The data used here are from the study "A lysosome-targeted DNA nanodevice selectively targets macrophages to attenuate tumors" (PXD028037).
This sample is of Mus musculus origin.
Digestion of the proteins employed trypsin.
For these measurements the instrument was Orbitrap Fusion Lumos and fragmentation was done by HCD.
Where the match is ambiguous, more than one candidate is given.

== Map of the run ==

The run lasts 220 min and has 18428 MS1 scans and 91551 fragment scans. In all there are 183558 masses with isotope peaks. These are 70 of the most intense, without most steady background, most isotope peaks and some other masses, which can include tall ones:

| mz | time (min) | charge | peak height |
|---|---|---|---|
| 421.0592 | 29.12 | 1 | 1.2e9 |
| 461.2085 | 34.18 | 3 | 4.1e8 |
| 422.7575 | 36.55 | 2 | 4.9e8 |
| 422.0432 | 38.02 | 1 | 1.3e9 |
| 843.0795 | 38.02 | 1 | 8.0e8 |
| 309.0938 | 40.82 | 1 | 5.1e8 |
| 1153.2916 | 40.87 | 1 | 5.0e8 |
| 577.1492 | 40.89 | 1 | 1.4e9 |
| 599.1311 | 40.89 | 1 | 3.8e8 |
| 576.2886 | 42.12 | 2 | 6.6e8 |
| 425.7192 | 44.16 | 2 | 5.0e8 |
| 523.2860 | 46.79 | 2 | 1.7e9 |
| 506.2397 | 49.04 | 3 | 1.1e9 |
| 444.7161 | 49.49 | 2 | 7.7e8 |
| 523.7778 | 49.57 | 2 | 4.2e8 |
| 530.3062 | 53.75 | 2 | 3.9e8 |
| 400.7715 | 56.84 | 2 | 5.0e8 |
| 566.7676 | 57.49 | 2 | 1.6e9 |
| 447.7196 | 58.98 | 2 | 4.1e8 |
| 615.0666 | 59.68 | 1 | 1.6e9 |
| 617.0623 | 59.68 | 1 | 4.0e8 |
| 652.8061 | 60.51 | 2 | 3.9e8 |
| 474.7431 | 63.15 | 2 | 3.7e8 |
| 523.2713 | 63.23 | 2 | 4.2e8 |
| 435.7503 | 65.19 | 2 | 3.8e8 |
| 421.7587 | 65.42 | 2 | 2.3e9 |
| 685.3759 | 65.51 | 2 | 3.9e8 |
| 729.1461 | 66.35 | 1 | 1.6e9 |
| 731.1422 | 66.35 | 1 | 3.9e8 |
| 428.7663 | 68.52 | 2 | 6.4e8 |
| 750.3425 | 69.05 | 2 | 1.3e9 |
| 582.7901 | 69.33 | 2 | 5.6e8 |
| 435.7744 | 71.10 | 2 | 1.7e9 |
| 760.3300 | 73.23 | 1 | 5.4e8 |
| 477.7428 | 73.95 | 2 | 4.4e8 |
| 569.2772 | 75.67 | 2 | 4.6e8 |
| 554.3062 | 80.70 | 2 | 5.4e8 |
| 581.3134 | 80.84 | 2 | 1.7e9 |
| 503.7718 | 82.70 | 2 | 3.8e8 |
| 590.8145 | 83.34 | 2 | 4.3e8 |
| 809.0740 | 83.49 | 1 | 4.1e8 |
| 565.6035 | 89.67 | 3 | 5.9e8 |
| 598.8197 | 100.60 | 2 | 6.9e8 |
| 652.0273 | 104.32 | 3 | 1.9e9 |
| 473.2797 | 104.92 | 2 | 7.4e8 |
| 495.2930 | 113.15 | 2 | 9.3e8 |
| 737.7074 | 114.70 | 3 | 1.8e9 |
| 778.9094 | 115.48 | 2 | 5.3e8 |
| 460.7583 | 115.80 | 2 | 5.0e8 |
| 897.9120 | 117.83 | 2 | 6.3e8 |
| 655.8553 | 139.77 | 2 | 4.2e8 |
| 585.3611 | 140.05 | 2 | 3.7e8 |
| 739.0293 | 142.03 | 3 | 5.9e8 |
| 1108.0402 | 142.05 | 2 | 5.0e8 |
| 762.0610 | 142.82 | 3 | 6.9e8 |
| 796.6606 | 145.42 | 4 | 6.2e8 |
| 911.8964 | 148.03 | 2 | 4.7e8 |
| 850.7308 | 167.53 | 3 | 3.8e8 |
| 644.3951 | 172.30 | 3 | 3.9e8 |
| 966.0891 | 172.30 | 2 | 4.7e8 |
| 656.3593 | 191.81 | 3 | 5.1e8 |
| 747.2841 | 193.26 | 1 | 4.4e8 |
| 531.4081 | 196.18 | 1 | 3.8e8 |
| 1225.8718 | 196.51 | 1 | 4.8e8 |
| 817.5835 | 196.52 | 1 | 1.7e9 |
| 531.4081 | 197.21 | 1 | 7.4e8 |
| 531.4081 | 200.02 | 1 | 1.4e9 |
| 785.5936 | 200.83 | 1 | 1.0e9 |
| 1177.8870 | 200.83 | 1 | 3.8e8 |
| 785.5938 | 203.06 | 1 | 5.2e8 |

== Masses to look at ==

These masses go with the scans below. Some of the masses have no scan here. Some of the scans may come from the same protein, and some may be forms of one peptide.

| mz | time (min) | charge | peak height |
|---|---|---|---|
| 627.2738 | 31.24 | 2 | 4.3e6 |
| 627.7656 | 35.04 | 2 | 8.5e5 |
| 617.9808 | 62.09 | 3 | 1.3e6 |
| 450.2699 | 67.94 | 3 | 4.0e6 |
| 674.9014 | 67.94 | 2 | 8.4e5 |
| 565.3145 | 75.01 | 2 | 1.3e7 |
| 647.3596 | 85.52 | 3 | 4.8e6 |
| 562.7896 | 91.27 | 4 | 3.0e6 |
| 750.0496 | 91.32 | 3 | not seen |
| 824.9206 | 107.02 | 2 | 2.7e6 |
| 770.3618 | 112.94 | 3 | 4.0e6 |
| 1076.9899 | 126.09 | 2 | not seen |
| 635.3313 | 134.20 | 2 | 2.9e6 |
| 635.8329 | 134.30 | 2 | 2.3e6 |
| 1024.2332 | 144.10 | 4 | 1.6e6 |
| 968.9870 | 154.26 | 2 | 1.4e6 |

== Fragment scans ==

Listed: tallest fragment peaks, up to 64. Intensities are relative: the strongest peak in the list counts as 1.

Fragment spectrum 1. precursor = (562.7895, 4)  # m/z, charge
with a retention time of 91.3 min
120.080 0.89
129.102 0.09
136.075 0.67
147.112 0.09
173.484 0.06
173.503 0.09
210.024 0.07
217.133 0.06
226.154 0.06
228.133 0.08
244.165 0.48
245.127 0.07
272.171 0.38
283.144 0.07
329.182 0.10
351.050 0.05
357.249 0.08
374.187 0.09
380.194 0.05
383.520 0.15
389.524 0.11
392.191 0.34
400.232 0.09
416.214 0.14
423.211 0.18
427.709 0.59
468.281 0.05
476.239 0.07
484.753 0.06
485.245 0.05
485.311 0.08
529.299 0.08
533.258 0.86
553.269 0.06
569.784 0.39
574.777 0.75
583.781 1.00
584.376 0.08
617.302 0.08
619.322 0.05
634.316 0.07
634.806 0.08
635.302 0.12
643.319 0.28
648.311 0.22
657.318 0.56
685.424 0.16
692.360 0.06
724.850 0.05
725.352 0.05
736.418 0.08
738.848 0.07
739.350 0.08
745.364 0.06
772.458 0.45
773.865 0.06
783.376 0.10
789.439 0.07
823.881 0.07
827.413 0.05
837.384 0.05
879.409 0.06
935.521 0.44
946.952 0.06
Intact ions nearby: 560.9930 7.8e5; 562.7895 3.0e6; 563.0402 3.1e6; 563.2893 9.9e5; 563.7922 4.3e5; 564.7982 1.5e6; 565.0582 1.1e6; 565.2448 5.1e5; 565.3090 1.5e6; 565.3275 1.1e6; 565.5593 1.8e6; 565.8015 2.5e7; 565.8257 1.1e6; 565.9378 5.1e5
Likeliest peptide: RRPEEDAPNTFYSTVQIPK (confidence 99%)
Source protein: SLAM family member 7 (Slamf7, Q8BHK6)
Peaks accounted for:
  147.112 y1
  244.165 y2
  357.249 y3
  485.311 y4
  584.376 y5
  685.424 y6
  772.458 y7
  935.521 y8
  783.376 b6
  392.191 b6^2
  427.709 b7^2
  476.239 b8^2
  533.258 b9^2
  583.781 b10^2
  389.524 b10^3
  657.318 b11^2
  738.848 b12^2
  129.102 y1-H2O
  226.154 y2-H2O
  468.281 y4-NH3
  837.384 b7-NH3
  574.777 b10-H2O^2
  648.311 b11-H2O^2
  823.881 b14-H2O^2
  228.133 VQ internal
  329.182 TVQ internal
  416.214 STVQ internal
  120.080 imm F
  136.075 imm Y
  739.350 b12^2 iso1

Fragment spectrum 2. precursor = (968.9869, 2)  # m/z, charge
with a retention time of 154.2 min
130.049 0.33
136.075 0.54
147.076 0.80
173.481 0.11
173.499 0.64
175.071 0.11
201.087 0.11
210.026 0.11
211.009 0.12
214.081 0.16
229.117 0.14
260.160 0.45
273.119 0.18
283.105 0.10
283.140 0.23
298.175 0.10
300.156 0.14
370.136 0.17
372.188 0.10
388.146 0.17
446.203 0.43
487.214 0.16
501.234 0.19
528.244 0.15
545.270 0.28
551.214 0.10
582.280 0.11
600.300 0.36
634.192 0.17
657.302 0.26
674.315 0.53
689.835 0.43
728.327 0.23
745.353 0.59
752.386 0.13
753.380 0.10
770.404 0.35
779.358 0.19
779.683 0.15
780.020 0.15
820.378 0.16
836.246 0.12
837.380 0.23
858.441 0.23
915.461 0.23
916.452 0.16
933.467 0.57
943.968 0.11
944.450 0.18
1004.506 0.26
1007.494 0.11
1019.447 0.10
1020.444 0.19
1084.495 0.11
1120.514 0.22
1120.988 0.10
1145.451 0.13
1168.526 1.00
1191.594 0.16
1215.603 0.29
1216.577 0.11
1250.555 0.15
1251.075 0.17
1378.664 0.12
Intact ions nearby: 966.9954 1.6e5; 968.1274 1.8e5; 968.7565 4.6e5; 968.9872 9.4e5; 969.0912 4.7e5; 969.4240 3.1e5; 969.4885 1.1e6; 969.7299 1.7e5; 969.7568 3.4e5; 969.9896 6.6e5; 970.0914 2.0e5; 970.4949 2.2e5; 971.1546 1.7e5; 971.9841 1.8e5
Likeliest peptide: LDSGQVGLYPANYVEAIQ (confidence 99%)
Source protein: Protein kinase C and casein kinase substrate in neurons protein 2 (Pacsin2, Q9WVE8)
Peaks accounted for:
  147.076 y1
  260.160 y2
  1004.506 y9
  229.117 b2
  501.234 b5
  600.300 b6
  770.404 b8
  933.467 b9
  1215.603 b12
  1378.664 b13
  130.049 y1-NH3
  752.386 b8-H2O
  753.380 b8-NH3
  915.461 b9-H2O
  916.452 b9-NH3
  273.119 SGQ internal
  283.140 PAN internal
  300.156 VEA internal
  372.188 SGQV internal
  388.146 DSGQ internal
  446.203 YPAN internal
  545.270 PANYV internal
  674.315 PANYVE internal
  136.075 imm Y

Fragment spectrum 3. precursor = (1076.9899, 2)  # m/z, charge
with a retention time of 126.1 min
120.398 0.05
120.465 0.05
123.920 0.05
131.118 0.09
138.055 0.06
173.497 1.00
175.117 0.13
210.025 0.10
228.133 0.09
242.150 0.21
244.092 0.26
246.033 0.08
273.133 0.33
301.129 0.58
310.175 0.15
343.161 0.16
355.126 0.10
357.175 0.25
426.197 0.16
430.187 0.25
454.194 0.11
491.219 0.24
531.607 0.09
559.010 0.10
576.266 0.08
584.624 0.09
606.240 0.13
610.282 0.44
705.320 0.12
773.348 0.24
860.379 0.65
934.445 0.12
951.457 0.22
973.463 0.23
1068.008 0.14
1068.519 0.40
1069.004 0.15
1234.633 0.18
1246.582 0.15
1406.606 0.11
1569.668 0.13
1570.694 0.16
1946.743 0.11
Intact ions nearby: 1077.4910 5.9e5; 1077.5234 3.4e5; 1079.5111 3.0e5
Likeliest peptide: LQDAGVYC[+57.0215]C[+57.0215]IISYGGADYK (confidence 99%)
Source protein: Programmed cell death 1 ligand 1 (Cd274, Q9EP73)
Peaks accounted for:
  310.175 y2
  610.282 y6
  773.348 y7
  860.379 y8
  973.463 y9
  1246.582 y11
  1406.606 y12
  1569.668 y13
  242.150 b2
  357.175 b3
  228.133 AGV internal
  244.092 DAG internal
  343.161 DAGV internal

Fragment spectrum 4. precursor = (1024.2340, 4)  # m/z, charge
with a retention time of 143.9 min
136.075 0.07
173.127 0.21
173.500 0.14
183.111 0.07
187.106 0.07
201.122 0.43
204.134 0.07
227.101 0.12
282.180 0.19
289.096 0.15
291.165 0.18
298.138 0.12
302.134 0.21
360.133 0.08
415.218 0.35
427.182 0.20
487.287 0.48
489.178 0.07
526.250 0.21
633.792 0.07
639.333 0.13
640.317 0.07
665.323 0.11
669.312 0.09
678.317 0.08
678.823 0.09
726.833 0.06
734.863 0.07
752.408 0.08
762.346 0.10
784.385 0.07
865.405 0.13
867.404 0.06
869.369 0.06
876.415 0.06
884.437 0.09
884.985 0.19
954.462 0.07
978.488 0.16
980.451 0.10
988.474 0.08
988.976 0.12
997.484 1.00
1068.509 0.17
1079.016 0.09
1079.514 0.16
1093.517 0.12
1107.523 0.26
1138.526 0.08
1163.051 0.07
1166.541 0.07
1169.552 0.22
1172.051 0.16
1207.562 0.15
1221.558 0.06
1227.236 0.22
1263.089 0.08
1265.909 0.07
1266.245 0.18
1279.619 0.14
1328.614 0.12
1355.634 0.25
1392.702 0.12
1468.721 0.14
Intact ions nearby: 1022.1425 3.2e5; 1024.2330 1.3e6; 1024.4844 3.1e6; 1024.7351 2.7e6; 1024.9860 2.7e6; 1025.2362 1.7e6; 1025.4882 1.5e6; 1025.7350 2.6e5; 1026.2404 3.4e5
Likeliest peptide: ISVDPATSEHELIC[+57.0215]QAEGYPEAEVIWTNSDHQPVSGK (confidence 99%)
Source protein: Programmed cell death 1 ligand 1 (Cd274, Q9EP73)
Peaks accounted for:
  204.134 y2
  291.165 y3
  487.287 y5
  752.408 y7
  954.462 y9
  1068.509 y10
  1169.552 y11
  1355.634 y12
  678.317 y12^2
  1468.721 y13
  734.863 y13^2
  784.385 y14^2
  884.437 y16^2
  997.484 y18^2
  665.323 y18^3
  1079.016 y19^2
  1107.523 y20^2
  1172.051 y21^2
  1207.562 y22^2
  1227.236 y33^3
  201.122 b2
  415.218 b4
  1166.541 b11
  1279.619 b12
  640.317 b12^2
  1392.702 b13
  876.415 b16^2
  187.106 y2-NH3
  526.250 y10-NH3^2
  669.312 y12-H2O^2
  988.474 y18-H2O^2
  988.976 y18-NH3^2
  1163.051 y21-H2O^2
  1263.089 y23-NH3^2
  183.111 b2-H2O
  282.180 b3-H2O
  867.404 b16-H2O^2
  173.127 a2
  227.101 PE internal
  289.096 C[+57.0215]Q internal
  298.138 PEA internal
  302.134 SVD internal
  360.133 C[+57.0215]QA internal
  427.182 PEAE internal
  489.178 C[+57.0215]QAE internal
  639.333 PEAEVI internal
  136.075 imm Y
  678.823 y12^2 iso1
  1079.514 y19^2 iso1

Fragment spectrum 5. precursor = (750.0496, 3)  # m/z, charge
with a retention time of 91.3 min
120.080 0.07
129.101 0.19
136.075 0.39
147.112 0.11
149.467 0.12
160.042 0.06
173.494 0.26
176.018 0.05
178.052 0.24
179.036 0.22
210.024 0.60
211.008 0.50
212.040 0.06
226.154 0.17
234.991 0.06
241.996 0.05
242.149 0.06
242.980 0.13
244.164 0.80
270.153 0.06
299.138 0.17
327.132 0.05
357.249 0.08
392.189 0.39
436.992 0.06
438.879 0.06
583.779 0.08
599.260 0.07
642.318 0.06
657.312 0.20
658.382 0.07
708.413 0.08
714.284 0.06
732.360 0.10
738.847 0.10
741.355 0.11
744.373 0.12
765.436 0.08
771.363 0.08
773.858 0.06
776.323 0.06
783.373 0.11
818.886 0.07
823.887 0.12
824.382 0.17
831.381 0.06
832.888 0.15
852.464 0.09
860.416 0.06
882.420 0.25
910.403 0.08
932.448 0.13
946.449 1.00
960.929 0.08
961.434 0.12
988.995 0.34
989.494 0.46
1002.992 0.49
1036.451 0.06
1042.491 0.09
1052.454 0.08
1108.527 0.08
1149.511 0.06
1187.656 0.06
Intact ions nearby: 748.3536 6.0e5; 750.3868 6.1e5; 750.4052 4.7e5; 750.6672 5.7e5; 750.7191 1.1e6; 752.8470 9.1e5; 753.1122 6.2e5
Same neutral mass as scan 1, at another charge and at about the same time. The peaks in common include that scan's b6, b6^2, b10^2, b11^2, b12^2, y1, y2 and y3.
Likeliest peptide: RRPEEDAPNTFYSTVQIPK (confidence 99%)
Source protein: SLAM family member 7 (Slamf7, Q8BHK6)
Peaks accounted for:
  147.112 y1
  244.164 y2
  357.249 y3
  270.153 b4^2
  783.373 b6
  392.189 b6^2
  583.779 b10^2
  657.312 b11^2
  738.847 b12^2
  832.888 b14^2
  882.420 b15^2
  946.449 b16^2
  1002.992 b17^2
  129.101 y1-H2O
  226.154 y2-H2O
  823.887 b14-H2O^2
  824.382 b14-NH3^2
  744.373 prec-NH3^3
  242.149 QI internal
  120.080 imm F
  136.075 imm Y

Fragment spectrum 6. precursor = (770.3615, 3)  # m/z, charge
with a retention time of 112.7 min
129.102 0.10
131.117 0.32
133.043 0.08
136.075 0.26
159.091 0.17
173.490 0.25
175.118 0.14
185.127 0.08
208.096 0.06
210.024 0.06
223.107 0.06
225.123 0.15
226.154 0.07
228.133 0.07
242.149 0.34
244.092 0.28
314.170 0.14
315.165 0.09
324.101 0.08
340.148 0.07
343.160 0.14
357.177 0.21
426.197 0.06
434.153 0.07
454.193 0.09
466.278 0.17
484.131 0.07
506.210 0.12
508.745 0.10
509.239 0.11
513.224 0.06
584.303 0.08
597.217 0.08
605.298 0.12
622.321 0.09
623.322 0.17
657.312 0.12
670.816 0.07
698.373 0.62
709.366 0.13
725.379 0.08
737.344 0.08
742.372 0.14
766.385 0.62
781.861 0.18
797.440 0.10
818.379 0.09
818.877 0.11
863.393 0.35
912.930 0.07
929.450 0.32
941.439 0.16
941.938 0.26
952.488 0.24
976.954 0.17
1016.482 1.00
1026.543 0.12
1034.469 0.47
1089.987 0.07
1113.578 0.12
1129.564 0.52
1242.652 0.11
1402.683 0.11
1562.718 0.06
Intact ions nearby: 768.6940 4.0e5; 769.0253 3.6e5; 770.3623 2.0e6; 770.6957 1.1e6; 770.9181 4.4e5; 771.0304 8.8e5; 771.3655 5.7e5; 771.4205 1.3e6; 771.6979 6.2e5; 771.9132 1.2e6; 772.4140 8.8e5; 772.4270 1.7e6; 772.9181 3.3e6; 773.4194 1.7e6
Against scan 3, this peptide measures about 156.10 Da heavier. Shared peaks include scan 3's b2 and b3. Moved by the same mass: scan 3's y2 to 466.278 (y3 here), y6 to 766.385 (y7 here), y7 to 929.450 (y8 here), y8 to 1016.482 (y9 here), y9 to 1129.564 (y10 here).
Likeliest peptide: LQDAGVYC[+57.0215]C[+57.0215]IISYGGADYKR (confidence 99%)
Source protein: Programmed cell death 1 ligand 1 (Cd274, Q9EP73)
Peaks accounted for:
  175.118 y1
  466.278 y3
  709.366 y6
  766.385 y7
  929.450 y8
  1016.482 y9
  508.745 y9^2
  1129.564 y10
  1242.652 y11
  1402.683 y12
  1562.718 y13
  781.861 y13^2
  863.393 y14^2
  912.930 y15^2
  941.439 y16^2
  976.954 y17^2
  1034.469 y18^2
  242.149 b2
  357.177 b3
  584.303 b6
  1089.987 y19-NH3^2
  225.123 b2-NH3
  340.148 b3-NH3
  228.133 AGV internal
  244.092 QD internal
  324.101 YC[+57.0215] internal
  343.160 DAGV internal
  434.153 C[+57.0215]C[+57.0215]I internal
  484.131 YC[+57.0215]C[+57.0215] internal
  597.217 YC[+57.0215]C[+57.0215]I internal
  133.043 imm C(cam)
  136.075 imm Y
  941.938 y16^2 iso1

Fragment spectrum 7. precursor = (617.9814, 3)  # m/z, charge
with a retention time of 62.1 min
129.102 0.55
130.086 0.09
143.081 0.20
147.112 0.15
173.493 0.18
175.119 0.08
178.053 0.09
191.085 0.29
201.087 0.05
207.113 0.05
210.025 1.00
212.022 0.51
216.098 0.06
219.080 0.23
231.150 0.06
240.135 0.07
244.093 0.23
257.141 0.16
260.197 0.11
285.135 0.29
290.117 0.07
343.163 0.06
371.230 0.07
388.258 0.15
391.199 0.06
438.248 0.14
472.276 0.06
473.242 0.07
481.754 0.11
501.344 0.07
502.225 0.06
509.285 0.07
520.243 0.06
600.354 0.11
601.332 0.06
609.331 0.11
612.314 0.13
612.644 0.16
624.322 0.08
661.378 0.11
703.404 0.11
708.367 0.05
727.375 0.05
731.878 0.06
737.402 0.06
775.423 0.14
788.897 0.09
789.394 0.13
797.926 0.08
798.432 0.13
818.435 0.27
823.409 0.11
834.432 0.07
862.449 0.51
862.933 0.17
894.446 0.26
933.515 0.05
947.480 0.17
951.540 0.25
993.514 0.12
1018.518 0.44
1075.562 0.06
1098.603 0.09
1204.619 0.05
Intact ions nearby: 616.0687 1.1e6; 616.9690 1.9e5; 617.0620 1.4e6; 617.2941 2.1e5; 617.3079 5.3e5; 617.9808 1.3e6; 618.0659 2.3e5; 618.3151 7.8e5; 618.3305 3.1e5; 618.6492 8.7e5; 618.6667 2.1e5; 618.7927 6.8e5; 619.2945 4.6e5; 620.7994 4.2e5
Likeliest peptide: KFDEKENVSNC[+57.0215]IQLK (confidence 99%)
Source protein: Malignant T-cell-amplified sequence 1 (Mcts1, Q9DB27)
Peaks accounted for:
  147.112 y1
  260.197 y2
  388.258 y3
  501.344 y4
  661.378 y5
  775.423 y6
  862.449 y7
  1075.562 y9
  1204.619 y10
  788.897 y13^2
  391.199 b3
  520.243 b4
  129.102 y1-H2O
  130.086 y1-NH3
  371.230 y3-NH3
  502.225 b4-H2O
  612.314 prec-NH3^3
  612.644 prec-NH3^3 iso1
  789.394 y13^2 iso1
Another precursor seems to contribute: SMAEDTVDAAVK (2+, m/z 618.79): b2 219.080, b3 290.117, y7 703.404, y8 818.435, y9 947.480

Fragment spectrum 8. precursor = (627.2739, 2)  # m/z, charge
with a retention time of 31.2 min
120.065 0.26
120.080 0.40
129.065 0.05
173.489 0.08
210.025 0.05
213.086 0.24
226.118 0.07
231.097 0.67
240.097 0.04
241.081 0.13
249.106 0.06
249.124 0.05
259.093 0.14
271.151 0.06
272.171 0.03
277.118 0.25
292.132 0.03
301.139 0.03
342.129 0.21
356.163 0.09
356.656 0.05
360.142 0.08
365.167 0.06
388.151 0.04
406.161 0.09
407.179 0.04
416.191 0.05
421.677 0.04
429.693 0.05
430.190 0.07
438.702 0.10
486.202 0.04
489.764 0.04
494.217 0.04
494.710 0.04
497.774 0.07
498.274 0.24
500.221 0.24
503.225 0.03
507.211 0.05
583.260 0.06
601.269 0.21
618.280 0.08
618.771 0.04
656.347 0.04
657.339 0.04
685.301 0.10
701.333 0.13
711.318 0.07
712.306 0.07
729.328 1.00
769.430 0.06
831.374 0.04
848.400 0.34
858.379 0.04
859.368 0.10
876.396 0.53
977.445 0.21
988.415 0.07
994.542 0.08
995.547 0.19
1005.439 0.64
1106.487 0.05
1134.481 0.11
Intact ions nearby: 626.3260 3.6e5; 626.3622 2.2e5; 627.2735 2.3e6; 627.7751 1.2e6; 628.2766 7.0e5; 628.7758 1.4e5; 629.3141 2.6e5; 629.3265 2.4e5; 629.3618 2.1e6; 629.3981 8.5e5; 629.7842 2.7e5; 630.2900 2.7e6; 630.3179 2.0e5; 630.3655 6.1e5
Likeliest peptide: NRNDTQFEET (confidence 99%)
Source protein: Programmed cell death 1 ligand 1 (Cd274, Q9EP73)
Peaks accounted for:
  120.065 y1
  249.106 y2
  271.151 b2
  500.221 b4
  601.269 b5
  301.139 b5^2
  729.328 b6
  365.167 b6^2
  876.396 b7
  438.702 b7^2
  1005.439 b8
  503.225 b8^2
  1134.481 b9
  231.097 y2-H2O
  360.142 y3-H2O
  507.211 y4-H2O
  583.260 b5-H2O
  292.132 b5-H2O^2
  711.318 b6-H2O
  712.306 b6-NH3
  356.163 b6-H2O^2
  356.656 b6-NH3^2
  858.379 b7-H2O
  859.368 b7-NH3
  429.693 b7-H2O^2
  430.190 b7-NH3^2
  988.415 b8-NH3
  494.217 b8-H2O^2
  494.710 b8-NH3^2
  701.333 a6
  848.400 a7
  977.445 a8
  1106.487 a9
  241.081 EE-H2O internal
  249.124 FE-CO internal
  259.093 EE internal
  277.118 FE internal
  388.151 FEE-H2O internal
  406.161 FEE internal
  120.080 imm F

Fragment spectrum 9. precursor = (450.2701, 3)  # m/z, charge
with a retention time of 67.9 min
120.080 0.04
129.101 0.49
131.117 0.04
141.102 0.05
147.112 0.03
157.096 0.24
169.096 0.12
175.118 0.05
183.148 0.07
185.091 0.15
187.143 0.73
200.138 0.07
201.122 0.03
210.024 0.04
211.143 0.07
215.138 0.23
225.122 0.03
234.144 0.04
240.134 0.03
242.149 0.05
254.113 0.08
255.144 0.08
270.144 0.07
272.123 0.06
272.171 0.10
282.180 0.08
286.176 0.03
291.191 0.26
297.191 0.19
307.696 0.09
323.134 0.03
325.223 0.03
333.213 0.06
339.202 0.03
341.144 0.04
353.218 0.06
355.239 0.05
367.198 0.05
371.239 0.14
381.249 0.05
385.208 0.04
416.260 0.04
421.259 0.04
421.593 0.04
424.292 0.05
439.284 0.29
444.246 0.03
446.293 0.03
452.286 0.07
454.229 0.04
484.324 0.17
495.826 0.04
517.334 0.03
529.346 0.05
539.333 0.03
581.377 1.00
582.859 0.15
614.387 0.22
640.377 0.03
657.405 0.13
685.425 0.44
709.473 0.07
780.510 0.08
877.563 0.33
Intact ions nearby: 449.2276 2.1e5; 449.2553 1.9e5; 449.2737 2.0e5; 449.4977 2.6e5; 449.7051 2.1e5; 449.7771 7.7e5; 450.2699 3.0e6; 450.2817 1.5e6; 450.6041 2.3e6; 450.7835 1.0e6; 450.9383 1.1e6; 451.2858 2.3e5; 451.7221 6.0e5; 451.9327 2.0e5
Likeliest peptide: SPSSLPAKPLVPR (confidence 99%)
Source protein: SLAM family member 7 (Slamf7, Q8BHK6)
Peaks accounted for:
  175.118 y1
  272.171 y2
  371.239 y3
  484.324 y4
  581.377 y5
  291.191 y5^2
  709.473 y6
  355.239 y6^2
  780.510 y7
  877.563 y8
  439.284 y8^2
  495.826 y9^2
  582.859 y11^2
  421.259 y12^3
  185.091 b2
  272.123 b3
  255.144 y2-NH3
  254.113 b3-H2O
  341.144 b4-H2O
  454.229 b5-H2O
  157.096 a2
  141.102 PA-CO internal
  169.096 PA internal
  183.148 LP-CO internal
  200.138 AK internal
  201.122 SL internal
  211.143 LP internal
  282.180 LPA internal
  297.191 PAK internal
  385.208 PSSL internal
  421.593 y12^3 iso1
Another precursor seems to contribute: TIAPALVSK (2+, m/z 450.28): y1 147.112, b2 215.138, y2 234.144, b3 286.176, y3 333.213, y4 446.293, y5 517.334, y6 614.387, y7 685.425

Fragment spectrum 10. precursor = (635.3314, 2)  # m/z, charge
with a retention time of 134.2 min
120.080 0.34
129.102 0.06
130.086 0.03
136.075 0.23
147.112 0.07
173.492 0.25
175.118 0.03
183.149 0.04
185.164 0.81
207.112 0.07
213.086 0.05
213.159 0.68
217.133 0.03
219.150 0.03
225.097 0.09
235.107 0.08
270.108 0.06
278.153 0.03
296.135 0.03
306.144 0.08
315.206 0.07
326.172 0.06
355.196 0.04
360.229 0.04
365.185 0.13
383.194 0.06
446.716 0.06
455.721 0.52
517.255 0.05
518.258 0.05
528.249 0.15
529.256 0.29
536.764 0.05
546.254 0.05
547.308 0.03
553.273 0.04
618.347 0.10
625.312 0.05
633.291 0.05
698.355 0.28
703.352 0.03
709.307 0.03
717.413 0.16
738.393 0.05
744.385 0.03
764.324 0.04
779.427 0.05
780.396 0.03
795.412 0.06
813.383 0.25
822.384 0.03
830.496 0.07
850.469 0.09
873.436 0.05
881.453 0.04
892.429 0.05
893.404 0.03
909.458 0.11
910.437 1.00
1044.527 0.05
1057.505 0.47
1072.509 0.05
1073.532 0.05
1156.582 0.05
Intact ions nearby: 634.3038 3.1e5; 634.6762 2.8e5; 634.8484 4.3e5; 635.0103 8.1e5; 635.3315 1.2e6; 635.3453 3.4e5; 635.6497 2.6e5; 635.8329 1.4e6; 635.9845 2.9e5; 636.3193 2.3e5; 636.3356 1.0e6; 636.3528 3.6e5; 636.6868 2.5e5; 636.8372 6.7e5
Likeliest peptide: IVFPDGLYSMK (confidence 99%)
Source protein: SLAM family member 7 (Slamf7, Q8BHK6)
Peaks accounted for:
  147.112 y1
  278.153 y2
  365.185 y3
  528.249 y4
  698.355 y6
  813.383 y7
  910.437 y8
  455.721 y8^2
  1057.505 y9
  529.256 y9^2
  1156.582 y10
  213.159 b2
  360.229 b3
  129.102 y1-H2O
  130.086 y1-NH3
  892.429 y8-H2O
  893.404 y8-NH3
  446.716 y8-H2O^2
  185.164 a2
  213.086 PD internal
  270.108 PDG internal
  383.194 PDGL internal
  546.254 PDGLY internal
  633.291 PDGLYS internal
  120.080 imm F
  136.075 imm Y
Another precursor seems to contribute: RAFYSLGNYLVASEIAK (3+, m/z 634.68): y5 547.308, y6 618.347, b5 625.312, y7 717.413, b6 738.393, b7 795.412, y8 830.496, b8 909.458

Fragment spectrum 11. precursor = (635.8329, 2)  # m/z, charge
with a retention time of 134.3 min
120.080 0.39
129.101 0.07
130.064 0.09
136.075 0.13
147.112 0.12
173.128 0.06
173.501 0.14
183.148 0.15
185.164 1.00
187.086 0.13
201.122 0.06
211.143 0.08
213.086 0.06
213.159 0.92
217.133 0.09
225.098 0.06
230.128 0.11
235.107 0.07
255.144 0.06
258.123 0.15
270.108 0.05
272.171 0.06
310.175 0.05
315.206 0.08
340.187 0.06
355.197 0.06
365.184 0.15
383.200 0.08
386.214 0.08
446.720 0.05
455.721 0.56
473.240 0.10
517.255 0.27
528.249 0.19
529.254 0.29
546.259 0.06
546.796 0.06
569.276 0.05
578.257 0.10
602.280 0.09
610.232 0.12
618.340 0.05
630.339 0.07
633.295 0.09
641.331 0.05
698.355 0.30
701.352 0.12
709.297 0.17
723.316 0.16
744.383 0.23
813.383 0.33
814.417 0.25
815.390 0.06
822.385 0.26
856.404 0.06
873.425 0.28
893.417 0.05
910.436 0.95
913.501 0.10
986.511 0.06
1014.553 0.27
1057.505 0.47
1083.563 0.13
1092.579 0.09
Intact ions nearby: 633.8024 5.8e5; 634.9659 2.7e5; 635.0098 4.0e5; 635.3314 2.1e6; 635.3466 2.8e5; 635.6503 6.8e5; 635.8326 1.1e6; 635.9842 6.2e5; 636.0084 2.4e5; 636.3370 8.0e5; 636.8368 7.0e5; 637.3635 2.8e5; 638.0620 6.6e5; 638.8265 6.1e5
Likeliest peptide: IVFPDGLYSMK via the M+1 peak (confidence 99%)
Source protein: SLAM family member 7 (Slamf7, Q8BHK6)
Peaks accounted for:
  147.112 y1
  365.184 y3
  528.249 y4
  641.331 y5
  698.355 y6
  813.383 y7
  910.436 y8
  455.721 y8^2
  1057.505 y9
  529.254 y9^2
  213.159 b2
  129.101 y1-H2O
  893.417 y8-NH3
  446.720 y8-H2O^2
  185.164 a2
  213.086 PD internal
  270.108 PDG internal
  546.259 PDGLY internal
  120.080 imm F
  136.075 imm Y

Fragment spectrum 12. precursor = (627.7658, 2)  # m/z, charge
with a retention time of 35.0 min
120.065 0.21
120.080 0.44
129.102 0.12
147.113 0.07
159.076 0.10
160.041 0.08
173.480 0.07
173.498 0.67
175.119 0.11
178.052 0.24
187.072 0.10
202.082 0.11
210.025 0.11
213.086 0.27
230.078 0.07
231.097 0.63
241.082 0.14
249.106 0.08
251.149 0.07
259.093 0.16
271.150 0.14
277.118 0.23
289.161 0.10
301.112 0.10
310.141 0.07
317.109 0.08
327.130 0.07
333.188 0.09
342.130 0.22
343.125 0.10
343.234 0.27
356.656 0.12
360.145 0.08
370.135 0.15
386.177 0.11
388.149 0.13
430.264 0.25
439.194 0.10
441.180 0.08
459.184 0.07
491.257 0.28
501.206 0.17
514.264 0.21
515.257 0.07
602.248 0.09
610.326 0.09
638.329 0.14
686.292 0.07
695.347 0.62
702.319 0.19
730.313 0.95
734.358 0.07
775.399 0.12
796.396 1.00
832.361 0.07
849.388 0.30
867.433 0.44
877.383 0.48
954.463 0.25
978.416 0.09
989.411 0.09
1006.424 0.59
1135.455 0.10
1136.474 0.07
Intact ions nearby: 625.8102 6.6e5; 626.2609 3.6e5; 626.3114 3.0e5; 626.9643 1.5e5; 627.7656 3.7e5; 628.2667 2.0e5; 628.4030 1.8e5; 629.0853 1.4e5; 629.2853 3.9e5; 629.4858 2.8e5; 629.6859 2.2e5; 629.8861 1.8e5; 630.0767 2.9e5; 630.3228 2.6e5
Relative to scan 8, this peptide measures about 0.98 Da heavier. The peaks in common include that scan's b2, y1 and y2. Moved by the same mass, divided by the ion's charge: that scan's b4 to 501.206, b5 to 602.248, b6 to 730.313, b7 to 877.383, b7^2 to 439.194.
Likeliest peptide: NRN[+0.9840]DTQFEET (confidence 85%) / N[+0.9840]RNDTQFEET (confidence 15%)
Same sequence; the site is what is uncertain.
Source protein: Programmed cell death 1 ligand 1 (Cd274, Q9EP73)
Peaks accounted for, assuming the first:
  120.065 y1
  249.106 y2
  271.150 b2
  386.177 b3
  501.206 b4
  602.248 b5
  730.313 b6
  877.383 b7
  439.194 b7^2
  1006.424 b8
  1135.455 b9
  231.097 y2-H2O
  360.145 y3-H2O
  356.656 b6-H2O^2
  989.411 b8-NH3
  702.319 a6
  849.388 a7
  120.080 imm F

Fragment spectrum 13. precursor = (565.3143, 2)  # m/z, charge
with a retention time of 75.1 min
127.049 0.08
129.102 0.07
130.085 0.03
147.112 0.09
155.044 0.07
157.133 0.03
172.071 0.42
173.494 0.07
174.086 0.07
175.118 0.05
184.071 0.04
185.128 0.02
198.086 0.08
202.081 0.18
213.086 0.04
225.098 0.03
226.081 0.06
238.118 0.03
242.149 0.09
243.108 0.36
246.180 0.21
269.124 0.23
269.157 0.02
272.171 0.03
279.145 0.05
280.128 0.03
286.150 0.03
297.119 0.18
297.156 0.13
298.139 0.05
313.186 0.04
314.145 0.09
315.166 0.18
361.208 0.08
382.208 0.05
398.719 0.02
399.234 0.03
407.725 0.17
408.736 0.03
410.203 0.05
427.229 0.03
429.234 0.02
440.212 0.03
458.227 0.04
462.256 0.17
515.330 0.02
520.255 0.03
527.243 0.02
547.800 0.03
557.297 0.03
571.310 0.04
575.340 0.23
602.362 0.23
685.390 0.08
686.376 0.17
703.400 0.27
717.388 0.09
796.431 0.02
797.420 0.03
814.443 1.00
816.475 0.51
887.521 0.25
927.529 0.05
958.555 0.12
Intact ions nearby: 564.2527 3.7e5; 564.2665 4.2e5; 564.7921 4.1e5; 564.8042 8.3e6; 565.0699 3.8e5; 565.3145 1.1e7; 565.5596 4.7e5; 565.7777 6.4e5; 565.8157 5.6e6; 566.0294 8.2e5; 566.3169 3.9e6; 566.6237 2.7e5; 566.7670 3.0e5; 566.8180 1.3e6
Likeliest peptide: GNAALQITDVK (confidence 99%)
Source protein: Programmed cell death 1 ligand 1 (Cd274, Q9EP73)
Peaks accounted for:
  147.112 y1
  246.180 y2
  361.208 y3
  462.256 y4
  575.340 y5
  703.400 y6
  816.475 y7
  887.521 y8
  958.555 y9
  172.071 b2
  243.108 b3
  314.145 b4
  427.229 b5
  129.102 y1-H2O
  130.085 y1-NH3
  685.390 y6-H2O
  686.376 y6-NH3
  155.044 b2-NH3
  225.098 b3-H2O
  226.081 b3-NH3
  297.119 b4-NH3
  410.203 b5-NH3
  286.150 a4
  399.234 a5
  157.133 AL-CO internal
  185.128 AL internal
  242.149 LQ internal
  313.186 ALQ internal
  429.234 ITDV internal
  458.227 QITD internal
Another precursor seems to contribute: NSLPDSVQIR (2+, m/z 564.80): y1 175.118, b2 202.081, b3 315.166, y4 515.330, b5 527.243, y5 602.362, y6 717.388, y7 814.443, y8 927.529

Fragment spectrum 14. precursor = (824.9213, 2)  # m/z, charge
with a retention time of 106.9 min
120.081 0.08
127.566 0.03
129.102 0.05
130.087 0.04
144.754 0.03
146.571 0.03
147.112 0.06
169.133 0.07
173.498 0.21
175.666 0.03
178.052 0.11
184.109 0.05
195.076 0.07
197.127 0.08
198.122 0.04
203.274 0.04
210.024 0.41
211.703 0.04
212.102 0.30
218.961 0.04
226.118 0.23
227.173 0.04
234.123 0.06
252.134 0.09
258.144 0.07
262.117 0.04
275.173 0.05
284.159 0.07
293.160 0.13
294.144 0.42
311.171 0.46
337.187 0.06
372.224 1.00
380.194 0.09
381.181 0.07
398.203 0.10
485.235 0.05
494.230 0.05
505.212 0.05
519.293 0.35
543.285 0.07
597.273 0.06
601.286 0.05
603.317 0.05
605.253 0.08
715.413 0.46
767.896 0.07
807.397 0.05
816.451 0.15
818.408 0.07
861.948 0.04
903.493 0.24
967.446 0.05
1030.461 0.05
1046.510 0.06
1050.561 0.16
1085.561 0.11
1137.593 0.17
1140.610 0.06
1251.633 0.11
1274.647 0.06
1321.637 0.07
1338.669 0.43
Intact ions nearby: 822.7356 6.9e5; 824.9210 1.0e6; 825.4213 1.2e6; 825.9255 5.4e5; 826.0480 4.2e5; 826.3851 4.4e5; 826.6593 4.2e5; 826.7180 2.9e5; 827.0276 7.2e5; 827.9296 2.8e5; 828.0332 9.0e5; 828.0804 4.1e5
Likeliest peptide: NPVSNSFSTPVFPQK (confidence 99%)
Source protein: SLAM family member 7 (Slamf7, Q8BHK6)
Peaks accounted for:
  147.112 y1
  275.173 y2
  372.224 y3
  519.293 y4
  715.413 y6
  903.493 y8
  1050.561 y9
  1137.593 y10
  1251.633 y11
  1338.669 y12
  767.896 y14^2
  212.102 b2
  311.171 b3
  398.203 b4
  129.102 y1-H2O
  130.087 y1-NH3
  258.144 y2-NH3
  1321.637 y12-NH3
  195.076 b2-NH3
  293.160 b3-H2O
  294.144 b3-NH3
  380.194 b4-H2O
  381.181 b4-NH3
  184.109 a2
  169.133 PV-CO internal
  197.127 PV internal
  198.122 PQ-CO internal
  226.118 PQ internal
  284.159 PVS internal
  485.235 PVSNS internal
  120.081 imm F

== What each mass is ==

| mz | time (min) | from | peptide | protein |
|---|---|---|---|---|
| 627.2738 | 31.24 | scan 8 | NRNDTQFEET | Cd274 |
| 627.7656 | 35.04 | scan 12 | NRN[+0.9840]DTQFEET (site uncertain) | Cd274 |
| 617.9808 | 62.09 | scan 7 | KFDEKENVSNC[+57.0215]IQLK | Mcts1 |
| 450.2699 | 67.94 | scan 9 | SPSSLPAKPLVPR | Slamf7 |
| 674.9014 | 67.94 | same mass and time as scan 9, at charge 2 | SPSSLPAKPLVPR | Slamf7 |
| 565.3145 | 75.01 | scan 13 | GNAALQITDVK | Cd274 |
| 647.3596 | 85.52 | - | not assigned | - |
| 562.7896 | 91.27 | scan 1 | RRPEEDAPNTFYSTVQIPK | Slamf7 |
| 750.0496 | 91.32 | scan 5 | RRPEEDAPNTFYSTVQIPK | Slamf7 |
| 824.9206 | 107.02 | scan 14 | NPVSNSFSTPVFPQK | Slamf7 |
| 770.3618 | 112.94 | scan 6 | LQDAGVYC[+57.0215]C[+57.0215]IISYGGADYKR | Cd274 |
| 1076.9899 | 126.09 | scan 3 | LQDAGVYC[+57.0215]C[+57.0215]IISYGGADYK | Cd274 |
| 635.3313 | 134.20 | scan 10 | IVFPDGLYSMK | Slamf7 |
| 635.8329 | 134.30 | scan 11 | IVFPDGLYSMK via the M+1 peak | Slamf7 |
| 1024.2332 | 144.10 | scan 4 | ISVDPATSEHELIC[+57.0215]QAEGYPEAEVIWTNSDHQPVSGK | Cd274 |
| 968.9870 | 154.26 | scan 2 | LDSGQVGLYPANYVEAIQ | Pacsin2 |

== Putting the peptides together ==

- Scans 1, 5, 9, 10, 11 and 14: 4 peptides of SLAM family member 7 (Slamf7, Q8BHK6). These scans cover residues 78-88, 196-210, 291-309 and 313-325 of its 333 residues.
- Scans 3, 4, 6, 8, 12 and 13: 5 peptides of Programmed cell death 1 ligand 1 (Cd274, Q9EP73). These scans cover residues 95-125, 141-177 and 281-290 of its 290 residues.